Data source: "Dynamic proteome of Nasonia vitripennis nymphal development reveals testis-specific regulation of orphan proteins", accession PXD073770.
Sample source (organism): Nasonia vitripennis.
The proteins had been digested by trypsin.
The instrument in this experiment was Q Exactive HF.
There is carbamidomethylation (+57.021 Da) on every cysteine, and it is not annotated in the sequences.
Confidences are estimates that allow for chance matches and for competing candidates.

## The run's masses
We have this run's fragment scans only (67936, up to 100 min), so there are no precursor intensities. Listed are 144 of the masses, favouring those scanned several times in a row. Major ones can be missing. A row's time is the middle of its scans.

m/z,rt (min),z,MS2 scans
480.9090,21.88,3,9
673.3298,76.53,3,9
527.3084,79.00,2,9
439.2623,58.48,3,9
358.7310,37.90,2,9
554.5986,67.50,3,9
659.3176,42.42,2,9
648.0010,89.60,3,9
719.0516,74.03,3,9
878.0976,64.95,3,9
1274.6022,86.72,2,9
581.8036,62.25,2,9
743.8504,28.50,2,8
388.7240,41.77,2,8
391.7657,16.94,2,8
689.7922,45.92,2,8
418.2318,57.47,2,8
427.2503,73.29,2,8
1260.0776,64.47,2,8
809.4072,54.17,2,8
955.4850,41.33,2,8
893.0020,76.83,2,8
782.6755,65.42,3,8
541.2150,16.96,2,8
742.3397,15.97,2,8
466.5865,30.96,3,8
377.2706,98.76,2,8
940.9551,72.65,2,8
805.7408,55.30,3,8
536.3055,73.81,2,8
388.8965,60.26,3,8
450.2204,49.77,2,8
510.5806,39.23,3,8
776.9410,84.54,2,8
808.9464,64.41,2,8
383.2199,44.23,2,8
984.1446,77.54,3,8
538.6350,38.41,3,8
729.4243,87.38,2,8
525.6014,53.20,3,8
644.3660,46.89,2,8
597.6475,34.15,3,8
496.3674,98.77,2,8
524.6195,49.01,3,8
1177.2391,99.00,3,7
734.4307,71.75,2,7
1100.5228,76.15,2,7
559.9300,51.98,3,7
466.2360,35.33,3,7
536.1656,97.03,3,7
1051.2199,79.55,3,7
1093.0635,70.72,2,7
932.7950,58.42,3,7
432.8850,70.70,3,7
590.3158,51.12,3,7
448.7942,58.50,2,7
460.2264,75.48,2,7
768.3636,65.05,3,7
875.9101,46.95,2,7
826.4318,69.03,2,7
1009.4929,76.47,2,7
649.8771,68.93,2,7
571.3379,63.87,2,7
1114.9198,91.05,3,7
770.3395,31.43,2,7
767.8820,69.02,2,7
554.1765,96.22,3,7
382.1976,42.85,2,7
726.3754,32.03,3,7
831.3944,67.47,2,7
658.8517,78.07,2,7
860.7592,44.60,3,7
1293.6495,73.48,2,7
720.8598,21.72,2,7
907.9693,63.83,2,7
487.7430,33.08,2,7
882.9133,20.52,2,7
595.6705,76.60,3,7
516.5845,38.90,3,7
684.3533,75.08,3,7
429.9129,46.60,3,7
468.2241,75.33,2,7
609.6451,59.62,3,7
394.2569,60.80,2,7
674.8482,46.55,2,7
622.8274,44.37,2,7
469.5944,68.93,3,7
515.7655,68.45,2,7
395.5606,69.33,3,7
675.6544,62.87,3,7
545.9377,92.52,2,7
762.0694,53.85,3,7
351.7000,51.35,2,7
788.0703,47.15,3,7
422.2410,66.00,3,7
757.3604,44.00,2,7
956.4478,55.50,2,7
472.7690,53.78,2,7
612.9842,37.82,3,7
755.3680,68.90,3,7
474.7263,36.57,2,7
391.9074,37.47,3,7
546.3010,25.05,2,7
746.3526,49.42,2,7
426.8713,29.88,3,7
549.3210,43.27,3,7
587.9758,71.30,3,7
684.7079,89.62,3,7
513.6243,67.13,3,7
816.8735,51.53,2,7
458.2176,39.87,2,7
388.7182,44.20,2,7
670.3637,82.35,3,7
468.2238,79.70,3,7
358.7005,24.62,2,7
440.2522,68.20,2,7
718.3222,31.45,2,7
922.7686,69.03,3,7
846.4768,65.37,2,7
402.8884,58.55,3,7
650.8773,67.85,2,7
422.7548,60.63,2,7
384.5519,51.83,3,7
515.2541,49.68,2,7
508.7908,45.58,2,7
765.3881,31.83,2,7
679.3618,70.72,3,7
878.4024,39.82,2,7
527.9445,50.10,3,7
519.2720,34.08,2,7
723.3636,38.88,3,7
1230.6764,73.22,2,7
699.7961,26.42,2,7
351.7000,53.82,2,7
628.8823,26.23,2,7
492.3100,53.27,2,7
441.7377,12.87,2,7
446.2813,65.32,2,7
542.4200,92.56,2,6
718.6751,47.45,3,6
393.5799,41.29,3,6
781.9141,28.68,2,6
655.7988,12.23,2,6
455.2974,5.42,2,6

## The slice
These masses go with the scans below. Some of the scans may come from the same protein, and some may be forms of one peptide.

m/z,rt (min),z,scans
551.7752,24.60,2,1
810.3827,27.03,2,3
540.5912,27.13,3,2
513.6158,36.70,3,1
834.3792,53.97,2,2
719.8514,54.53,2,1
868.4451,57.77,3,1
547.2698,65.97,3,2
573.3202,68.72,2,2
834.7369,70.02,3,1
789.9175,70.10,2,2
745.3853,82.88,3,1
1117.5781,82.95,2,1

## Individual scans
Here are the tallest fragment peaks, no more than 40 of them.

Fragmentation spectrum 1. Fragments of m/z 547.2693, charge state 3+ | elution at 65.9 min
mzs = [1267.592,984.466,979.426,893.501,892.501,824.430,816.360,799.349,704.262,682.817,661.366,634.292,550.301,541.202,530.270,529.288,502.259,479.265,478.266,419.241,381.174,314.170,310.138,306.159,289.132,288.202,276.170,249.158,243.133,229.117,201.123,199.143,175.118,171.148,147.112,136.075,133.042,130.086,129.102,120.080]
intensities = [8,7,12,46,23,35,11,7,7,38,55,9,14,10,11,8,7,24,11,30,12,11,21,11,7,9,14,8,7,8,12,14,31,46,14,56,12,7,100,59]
ID: FKPPDACYIELMR
Confidence: 99%
Annotation:
ion	m/z
imm. F	120.080
imm. Y	136.075
y5	661.366
y11++	682.817
y6	824.430
y1	175.118
y3	419.241
internal PPD	310.138
b2	276.170
imm. C(cam)	133.042
internal PPDA	381.174
b8	979.426
y2	306.159
y4-H2O	530.270
b7	816.360
internal PPDAC	541.202
y10++	634.292
b7-NH3	799.349
y7	984.466
internal IE	243.133
y2-NH3	289.132

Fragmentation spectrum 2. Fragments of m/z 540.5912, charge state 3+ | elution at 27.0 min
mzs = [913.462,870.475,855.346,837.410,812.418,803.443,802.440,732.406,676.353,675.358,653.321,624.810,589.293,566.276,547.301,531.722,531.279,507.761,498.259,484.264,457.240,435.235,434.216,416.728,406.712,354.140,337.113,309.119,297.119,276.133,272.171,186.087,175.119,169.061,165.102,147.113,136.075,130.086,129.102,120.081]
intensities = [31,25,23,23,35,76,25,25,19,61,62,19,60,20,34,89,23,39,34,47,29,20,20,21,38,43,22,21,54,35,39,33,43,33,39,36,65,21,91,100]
ID: EGQGAYTTHQLVCR
Confidence: 99%
Annotation:
ion	m/z
imm. Y	136.075
y11++	653.321
y5	675.358
y9++	589.293
b3-H2O	297.119
y1	175.119
b4-H2O	354.140
y8++	507.761
y6++	406.712
y6	812.418
y4	547.301
b2-H2O	169.061
internal GQ	186.087
y7	913.462
y7++	457.240
y3	434.216
y10++	624.810

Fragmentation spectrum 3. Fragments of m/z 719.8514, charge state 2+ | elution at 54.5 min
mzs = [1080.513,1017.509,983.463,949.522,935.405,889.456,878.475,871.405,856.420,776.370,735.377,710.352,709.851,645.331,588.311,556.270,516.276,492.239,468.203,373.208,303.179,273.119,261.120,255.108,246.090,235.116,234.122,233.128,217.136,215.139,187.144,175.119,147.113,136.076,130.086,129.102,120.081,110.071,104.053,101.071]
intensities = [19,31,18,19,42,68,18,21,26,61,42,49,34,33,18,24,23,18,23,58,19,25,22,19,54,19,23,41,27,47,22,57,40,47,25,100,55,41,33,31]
ID: MNLTSYDQIPEK
Confidence: 65%
Annotation:
ion	m/z
y1-H2O	129.102
y3	373.208
b2	246.090
imm. Y	136.076
b8-H2O	935.405
y1	147.113
y11-H2O++	645.331
imm. M	104.053
imm. Q	101.071
y1-NH3	130.086
y9	1080.513
y10-H2O++	588.311

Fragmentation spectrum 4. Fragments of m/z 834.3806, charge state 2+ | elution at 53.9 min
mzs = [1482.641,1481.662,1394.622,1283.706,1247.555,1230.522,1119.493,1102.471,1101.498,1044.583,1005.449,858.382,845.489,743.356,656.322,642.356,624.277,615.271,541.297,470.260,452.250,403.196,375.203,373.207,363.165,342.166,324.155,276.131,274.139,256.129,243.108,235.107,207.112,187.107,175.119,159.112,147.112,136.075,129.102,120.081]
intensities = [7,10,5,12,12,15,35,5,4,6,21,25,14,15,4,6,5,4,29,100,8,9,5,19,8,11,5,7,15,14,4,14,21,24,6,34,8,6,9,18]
ID: SVSFQNFDSDAPPEK
Confidence: 99%
Annotation:
ion	m/z
y4	470.260
y10	1119.493
a2	159.112
y5	541.297
y8	858.382
b2	187.107
internal SF-CO	207.112
y9	1005.449
y3	373.207
imm. F	120.081
y11-NH3	1230.522
b3	274.139
y7	743.356
b3-H2O	256.129
internal SF	235.107
y11	1247.555
y13	1481.662
y1-H2O	129.102
b4-H2O	403.196
internal SFQ	363.165
y1	147.112
y4-H2O	452.250
y12	1394.622
y11++	624.277
y10-NH3	1102.471
internal PPE	324.155
y6	656.322
internal QN	243.108
y11-H2O++	615.271

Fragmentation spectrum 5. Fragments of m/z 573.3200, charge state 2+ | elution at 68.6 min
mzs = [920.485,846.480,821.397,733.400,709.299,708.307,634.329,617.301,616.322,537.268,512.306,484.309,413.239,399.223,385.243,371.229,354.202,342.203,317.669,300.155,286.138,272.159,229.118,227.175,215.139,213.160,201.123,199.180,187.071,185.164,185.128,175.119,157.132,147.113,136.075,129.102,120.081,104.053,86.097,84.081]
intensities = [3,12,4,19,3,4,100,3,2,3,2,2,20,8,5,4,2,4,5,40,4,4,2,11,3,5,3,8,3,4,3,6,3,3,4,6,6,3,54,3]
ID: ADILVPGFASR
Confidence: 99%
Annotation:
ion	m/z
y6	634.329
imm. L/I	86.097
b3	300.155
b4	413.239
y7	733.400
y8	846.480
internal IL	227.175
internal IL-CO	199.180
y1	175.119
imm. F	120.081
a4	385.243
y6++	317.669
internal LV	213.160
a3	272.159
internal LV-CO	185.164
internal DIL	342.203
y6-NH3	617.301
internal DI-CO	201.123
b2	187.071
b5	512.306
internal DI	229.118
y6-H2O	616.322
a5	484.309

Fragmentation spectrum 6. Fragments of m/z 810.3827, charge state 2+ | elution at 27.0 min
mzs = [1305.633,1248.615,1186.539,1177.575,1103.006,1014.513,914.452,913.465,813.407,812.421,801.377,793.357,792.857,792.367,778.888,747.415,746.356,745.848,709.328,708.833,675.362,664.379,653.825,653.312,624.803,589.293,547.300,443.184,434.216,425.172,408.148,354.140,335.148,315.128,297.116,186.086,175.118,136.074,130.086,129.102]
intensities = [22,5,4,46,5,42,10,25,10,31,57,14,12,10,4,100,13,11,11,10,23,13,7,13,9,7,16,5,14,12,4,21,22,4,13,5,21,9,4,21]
Same neutral mass as scan 2, at another charge and at about the same time. Recurring here: scan 2's y3, y4, y5, y6, y7, y9++, y10++ and y11++.
ID: EGQGAYTTHQLVCR
Confidence: 99%
Annotation:
ion	m/z
precursor-H2O++	801.377
y9	1177.575
y8	1014.513
y6	812.421
y7	913.465
y5	675.362
y11	1305.633
y2	335.148
b4-H2O	354.140
y1	175.118
y4	547.300
y3	434.216
b3-H2O	297.116
y11++	653.312
y13++ M+1	746.356
b5-H2O	425.172
y13++	745.848
y12-NH3++ M+1	709.328
y12-NH3++	708.833
y10++	624.803
imm. Y	136.074
y9++	589.293
internal GQ	186.086
y10	1248.615
b5	443.184
b11	1186.539
b3	315.128

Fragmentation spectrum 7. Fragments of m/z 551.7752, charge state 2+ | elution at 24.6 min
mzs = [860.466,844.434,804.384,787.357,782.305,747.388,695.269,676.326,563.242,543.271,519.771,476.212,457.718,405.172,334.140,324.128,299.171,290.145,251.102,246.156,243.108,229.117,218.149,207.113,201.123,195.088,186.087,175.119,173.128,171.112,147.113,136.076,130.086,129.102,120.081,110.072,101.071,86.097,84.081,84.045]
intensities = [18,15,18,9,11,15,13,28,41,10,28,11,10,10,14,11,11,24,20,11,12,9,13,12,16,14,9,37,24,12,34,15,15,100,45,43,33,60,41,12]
ID: LGQQLSADDR
Confidence: 90%
Annotation:
ion	m/z
imm. L/I	86.097
y5	563.242
y1	175.119
imm. Q	101.071
y6	676.326
y2	290.145
y7	804.384
imm. Q-NH3	84.045
b2	171.112
b3	299.171
y4	476.212
y3	405.172
y8-H2O++	457.718
y7-NH3	787.357

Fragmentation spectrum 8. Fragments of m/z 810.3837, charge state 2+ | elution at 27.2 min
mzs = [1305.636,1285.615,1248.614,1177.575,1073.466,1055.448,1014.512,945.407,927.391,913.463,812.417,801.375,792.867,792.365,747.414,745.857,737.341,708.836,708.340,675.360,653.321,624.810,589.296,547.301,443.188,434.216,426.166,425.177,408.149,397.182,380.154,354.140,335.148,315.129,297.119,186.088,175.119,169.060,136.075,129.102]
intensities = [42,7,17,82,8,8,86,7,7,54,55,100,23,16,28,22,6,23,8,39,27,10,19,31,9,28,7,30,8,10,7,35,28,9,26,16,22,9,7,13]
The same neutral mass as scan 2, at another charge and at about the same time. Recurring here: scan 2's y3, y4, y5, y6, y7, y9++, y10++ and y11++.
ID: EGQGAYTTHQLVCR
Confidence: 99%
Annotation:
ion	m/z
precursor-H2O++	801.375
y8	1014.512
y9	1177.575
y6	812.417
y7	913.463
y11	1305.636
y5	675.360
b4-H2O	354.140
y4	547.301
b5-H2O	425.177
y2	335.148
y3	434.216
y11++	653.321
b3-H2O	297.119
y12-NH3++	708.836
y13++	745.857
y1	175.119
y9++	589.296
y10	1248.614
internal GQ	186.088
y10++	624.810
b5	443.188
b2-H2O	169.060
b3	315.129
b10-H2O	1055.448
b10	1073.466
y12-H2O++	708.340
b5-NH3	426.166
b9-H2O	927.391
b12	1285.615
imm. Y	136.075
b9	945.407
y13-NH3++	737.341

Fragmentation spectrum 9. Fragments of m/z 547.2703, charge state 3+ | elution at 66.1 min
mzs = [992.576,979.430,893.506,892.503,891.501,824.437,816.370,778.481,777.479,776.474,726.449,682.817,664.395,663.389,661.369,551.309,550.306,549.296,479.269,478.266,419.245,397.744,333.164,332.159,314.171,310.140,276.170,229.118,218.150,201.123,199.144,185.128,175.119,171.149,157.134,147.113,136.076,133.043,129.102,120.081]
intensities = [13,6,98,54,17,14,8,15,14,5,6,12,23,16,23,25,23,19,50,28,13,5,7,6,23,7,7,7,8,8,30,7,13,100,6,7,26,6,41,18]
The same precursor as scan 1 and at about the same time. Recurring here: that scan's b2, b7, b8, y1, y3, y5, y6 and y11++.
ID: FKPPDACYIELMR
Confidence: 90%
Annotation:
ion	m/z
imm. Y	136.076
y5	661.369
imm. F	120.081
y6	824.437
y1	175.119
y3	419.245
y11++	682.817
b7	816.370
b2	276.170
imm. C(cam)	133.043
b8	979.430

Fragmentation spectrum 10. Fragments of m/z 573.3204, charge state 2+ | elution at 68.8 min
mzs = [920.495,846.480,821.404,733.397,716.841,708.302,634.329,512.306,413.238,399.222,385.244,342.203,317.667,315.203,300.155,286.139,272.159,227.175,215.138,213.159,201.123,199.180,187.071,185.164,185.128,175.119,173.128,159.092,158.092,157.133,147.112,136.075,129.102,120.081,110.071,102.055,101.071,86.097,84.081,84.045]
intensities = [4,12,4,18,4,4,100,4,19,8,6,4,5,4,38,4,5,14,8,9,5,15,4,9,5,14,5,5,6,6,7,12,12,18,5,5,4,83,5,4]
Same precursor as scan 5 and at about the same time. The peaks in common include that scan's b3, b4, b5, y1, y6, y6++, y7 and y8.
ID: ADILVPGFASR
Confidence: 98%
Annotation:
ion	m/z
y6	634.329
imm. L/I	86.097
b3	300.155
b4	413.238
y7	733.397
imm. F	120.081
internal IL-CO	199.180
internal IL	227.175
y1	175.119
y8	846.480
internal LV-CO	185.164
internal LV	213.159
a4	385.244
y1-NH3	158.092
y6++	317.667
a3	272.159
internal DIL	342.203
b5	512.306
b2	187.071

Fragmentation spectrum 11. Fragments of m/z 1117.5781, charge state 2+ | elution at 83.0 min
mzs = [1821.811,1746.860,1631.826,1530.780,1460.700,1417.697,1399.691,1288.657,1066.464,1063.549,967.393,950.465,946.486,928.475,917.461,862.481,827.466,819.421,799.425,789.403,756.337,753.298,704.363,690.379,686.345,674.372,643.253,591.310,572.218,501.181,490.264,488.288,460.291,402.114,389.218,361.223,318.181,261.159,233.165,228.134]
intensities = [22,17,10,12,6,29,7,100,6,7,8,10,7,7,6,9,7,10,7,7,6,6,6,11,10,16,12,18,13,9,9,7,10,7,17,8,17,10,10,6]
ID: FLGAVDTLEPQLMEVTSGQAK
Confidence: 90%
Annotation:
ion	m/z
y12	1288.657
y13	1417.697
y6	591.310
y16	1746.860
b3	318.181
b4	389.218
y14	1530.780
y7	690.379
a2	233.165
y9	950.465
y8	819.421
y15	1631.826
b7-H2O	686.345
a5	460.291
b2	261.159
y5	490.264
a4	361.223
b8-H2O	799.425
y10	1063.549
b5	488.288
b9	946.486
y13-H2O	1399.691
b9-H2O	928.475
b7	704.363
internal GAV	228.134

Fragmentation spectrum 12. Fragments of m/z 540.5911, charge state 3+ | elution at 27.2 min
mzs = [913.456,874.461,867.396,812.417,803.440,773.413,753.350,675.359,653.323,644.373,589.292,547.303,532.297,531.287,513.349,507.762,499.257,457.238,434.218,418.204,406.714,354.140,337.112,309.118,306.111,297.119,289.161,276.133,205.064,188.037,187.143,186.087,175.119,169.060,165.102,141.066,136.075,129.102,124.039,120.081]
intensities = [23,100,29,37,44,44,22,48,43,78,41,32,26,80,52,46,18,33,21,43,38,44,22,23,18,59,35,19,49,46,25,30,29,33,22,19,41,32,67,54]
The same precursor as scan 2 and at about the same time. Recurring here: scan 2's y4, y5, y6, y6++, y7++, y8++, y9++ and y11++.
ID: EGQGAYTTHQLVCR
Confidence: 99%
Annotation:
ion	m/z
b3-H2O	297.119
y5	675.359
y8++	507.762
b4-H2O	354.140
y11++	653.323
imm. Y	136.075
y9++	589.292
y6++	406.714
y6	812.417
b2-H2O	169.060
y7++	457.238
y4	547.303
y1	175.119
y3	434.218
Another precursor seems to contribute: GM[Oxidation]TEIIEGGR/2 at m/z 539.76, with b2 205.064, y3 289.161, b3 306.111, y4 418.204, y5 531.287, y6 644.373, y7 773.413, y8 874.461

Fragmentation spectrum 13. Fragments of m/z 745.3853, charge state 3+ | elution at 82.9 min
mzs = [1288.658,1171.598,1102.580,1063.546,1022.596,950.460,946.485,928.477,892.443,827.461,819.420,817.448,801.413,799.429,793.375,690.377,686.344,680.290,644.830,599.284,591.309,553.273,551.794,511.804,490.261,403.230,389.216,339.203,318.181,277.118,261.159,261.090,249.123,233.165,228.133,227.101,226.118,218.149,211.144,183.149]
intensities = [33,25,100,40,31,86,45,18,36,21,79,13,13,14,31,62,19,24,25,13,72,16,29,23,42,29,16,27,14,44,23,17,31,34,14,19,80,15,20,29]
The same neutral mass as scan 11, in a different charge state and at about the same time. The peaks in common include scan 11's b9, y5, y6, y7, y8, y9, y10 and y12.
ID: FLGAVDTLEPQLMEVTSGQAK
Confidence: 99%
Annotation:
ion	m/z
y9	950.460
internal PQ	226.118
y8	819.420
y6	591.309
y7	690.377
b9	946.485
y5	490.261
y10	1063.546
a2	233.165
y12	1288.658
y4	403.230
internal PQL	339.203
b11	1171.598
y12++	644.830
b2	261.159
b7-H2O	686.344
internal EP	227.101
b9-H2O	928.477
internal ME	261.090
b4	389.216
y2	218.149
b8-H2O	799.429
b3	318.181
internal GAV	228.133
y8-H2O	801.413
b8	817.448
internal PQLME	599.284

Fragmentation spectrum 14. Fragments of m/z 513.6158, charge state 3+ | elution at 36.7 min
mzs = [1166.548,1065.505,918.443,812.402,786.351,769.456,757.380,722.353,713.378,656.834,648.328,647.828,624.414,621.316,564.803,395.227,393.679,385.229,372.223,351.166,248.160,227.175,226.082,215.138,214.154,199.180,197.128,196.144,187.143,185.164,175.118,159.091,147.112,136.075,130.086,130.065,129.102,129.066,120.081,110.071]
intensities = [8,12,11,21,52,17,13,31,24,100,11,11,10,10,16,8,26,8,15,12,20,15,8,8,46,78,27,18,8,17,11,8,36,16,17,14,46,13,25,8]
ID: LIANRPNTYTFTK
Confidence: 99%
Annotation:
ion	m/z
y11++	656.834
a2	199.180
y1-H2O	129.102
y1	147.112
imm. F	120.081
y12++	713.378
y2	248.160
y1-NH3	130.086
imm. Y	136.075
b2	227.175
y11-H2O++ M+1	648.328
y11-H2O++	647.828
y10++	621.316
y3	395.227

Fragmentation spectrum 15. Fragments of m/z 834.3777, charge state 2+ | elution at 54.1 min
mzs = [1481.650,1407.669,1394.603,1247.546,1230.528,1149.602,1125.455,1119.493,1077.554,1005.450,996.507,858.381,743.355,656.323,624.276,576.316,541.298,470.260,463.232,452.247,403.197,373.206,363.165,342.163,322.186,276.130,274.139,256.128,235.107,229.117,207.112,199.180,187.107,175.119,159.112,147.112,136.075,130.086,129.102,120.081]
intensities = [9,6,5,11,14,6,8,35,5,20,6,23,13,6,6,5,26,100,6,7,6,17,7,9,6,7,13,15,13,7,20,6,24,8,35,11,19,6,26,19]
The same precursor as scan 4 and at about the same time. Shared peaks include scan 4's y6, y7, y8, y9, y10, y11, y11++ and y13.
ID: SVSFQNFDSDAPPEK
Confidence: 99%
Annotation:
ion	m/z
y4	470.260
y10	1119.493
a2	159.112
y1-H2O	129.102
y5	541.298
b2	187.107
y8	858.381
internal SF-CO	207.112
y9	1005.450
imm. F	120.081
y3	373.206
b3-H2O	256.128
y11-NH3	1230.528
y7	743.355
b3	274.139
internal SF	235.107
y1	147.112
y11	1247.546
y13	1481.650
y4-H2O	452.247
internal SFQ	363.165
y11++	624.276
b4-H2O	403.197
y6	656.323
y1-NH3	130.086

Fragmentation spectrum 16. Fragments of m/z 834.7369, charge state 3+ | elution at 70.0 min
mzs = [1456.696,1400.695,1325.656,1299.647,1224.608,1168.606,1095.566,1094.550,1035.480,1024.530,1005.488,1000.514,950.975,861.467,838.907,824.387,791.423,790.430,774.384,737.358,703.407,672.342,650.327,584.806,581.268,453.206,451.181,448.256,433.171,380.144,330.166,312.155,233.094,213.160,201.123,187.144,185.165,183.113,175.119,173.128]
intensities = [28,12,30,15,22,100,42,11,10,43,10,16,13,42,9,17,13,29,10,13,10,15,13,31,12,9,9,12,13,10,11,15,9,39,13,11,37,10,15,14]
ID: LSEYAYVEFTMPATQVSHTTAR
Confidence: 99%
Annotation:
ion	m/z
y11	1168.606
y11++	584.806
y9	1000.514
y12	1299.647
b3-H2O	312.155
y1	175.119
y6	672.342
a2	173.128
y12++	650.327
b2	201.123
y13	1400.695
y4	448.256
b3	330.166
y14++	774.384
y18++	1005.488
b2-H2O	183.113
internal SEY	380.144
internal SEYA	451.181
y15++	838.907
internal TM	233.094

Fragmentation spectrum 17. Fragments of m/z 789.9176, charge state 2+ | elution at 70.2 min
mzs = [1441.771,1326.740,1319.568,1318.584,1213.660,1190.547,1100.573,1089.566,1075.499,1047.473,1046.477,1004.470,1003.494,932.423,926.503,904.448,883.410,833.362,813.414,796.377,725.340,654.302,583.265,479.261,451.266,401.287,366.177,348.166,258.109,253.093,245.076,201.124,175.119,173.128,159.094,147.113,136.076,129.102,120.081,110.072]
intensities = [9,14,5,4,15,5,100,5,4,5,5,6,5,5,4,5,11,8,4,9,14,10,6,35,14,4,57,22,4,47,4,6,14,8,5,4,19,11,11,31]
ID: HDIIPVATEEWIR
Confidence: 99%
Annotation:
ion	m/z
y9	1100.573
b3	366.177
b2	253.093
b4	479.261
imm. H	110.072
b3-H2O	348.166
y10	1213.660
y1	175.119
y11	1326.740
a4	451.266
y12	1441.771
y7	904.448
imm. W	159.094

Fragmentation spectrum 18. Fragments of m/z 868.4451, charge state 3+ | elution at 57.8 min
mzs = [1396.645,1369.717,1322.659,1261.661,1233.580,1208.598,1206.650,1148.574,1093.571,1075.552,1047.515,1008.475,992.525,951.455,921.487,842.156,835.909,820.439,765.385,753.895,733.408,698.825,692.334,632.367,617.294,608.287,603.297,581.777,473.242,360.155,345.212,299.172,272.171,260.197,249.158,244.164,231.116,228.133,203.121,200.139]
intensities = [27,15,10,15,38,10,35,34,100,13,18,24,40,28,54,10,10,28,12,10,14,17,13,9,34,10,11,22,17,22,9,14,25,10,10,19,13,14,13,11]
ID: VGIEHTQGEGPGAYITATSTSLSTPK via the M+1 peak
Confidence: 99%
Annotation:
ion	m/z
y11	1093.571
y9	921.487
y10	992.525
b13	1233.580
y12	1206.650
b13++	617.294
y8	820.439
b9	951.455
b14	1396.645
b10	1008.475
b12++	581.777
y2	244.164
b14++	698.825
y13	1369.717
y7	733.408
y11-H2O	1075.552
b7	765.385
b13-H2O++	608.287
y3	345.212
y6	632.367

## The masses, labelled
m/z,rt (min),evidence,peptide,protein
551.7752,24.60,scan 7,LGQQLSADDR,Fatty acyl-CoA reductase (A0A7M7IY60)
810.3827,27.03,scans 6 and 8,EGQGAYTTHQLVCR,Protein stoned-B (A0A7M7TDC4)
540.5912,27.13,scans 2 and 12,EGQGAYTTHQLVCR,Protein stoned-B (A0A7M7TDC4)
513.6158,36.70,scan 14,LIANRPNTYTFTK,Fatty acyl-CoA reductase (A0A7M7IY60)
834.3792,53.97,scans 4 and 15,SVSFQNFDSDAPPEK,Protein stoned-B (A0A7M7TDC4)
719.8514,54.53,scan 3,MNLTSYDQIPEK (uncertain),"Protein stoned-B (A0A7M7TDC4), if the peptide is right"
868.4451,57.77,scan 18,VGIEHTQGEGPGAYITATSTSLSTPK via the M+1 peak,Protein stoned-B (A0A7M7TDC4)
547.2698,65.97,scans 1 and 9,FKPPDACYIELMR,Protein stoned-B (A0A7M7TDC4)
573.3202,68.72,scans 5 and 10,ADILVPGFASR,Protein stoned-B (A0A7M7TDC4)
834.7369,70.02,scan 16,LSEYAYVEFTMPATQVSHTTAR,Protein stoned-B (A0A7M7TDC4)
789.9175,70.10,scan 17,HDIIPVATEEWIR,Protein stoned-B (A0A7M7TDC4)
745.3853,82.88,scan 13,FLGAVDTLEPQLMEVTSGQAK,Protein stoned-B (A0A7M7TDC4)
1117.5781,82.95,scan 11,FLGAVDTLEPQLMEVTSGQAK,Protein stoned-B (A0A7M7TDC4)

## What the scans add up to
- Scans 1, 2, 4, 5, 6, 8, 9, 10, 11, 12, 13, 15, 16, 17 and 18: 8 peptides of Protein stoned-B (A0A7M7TDC4). These scans cover residues 872-884, 907-919, 949-959, 1010-1030, 1048-1061, 1074-1110 and 1122-1147 of its 1173 residues. Scan 3 may belong here too.
- Scans 7 and 14: 2 peptides of Fatty acyl-CoA reductase (A0A7M7IY60). These scans cover residues 205-217 and 418-427 of its 517 residues.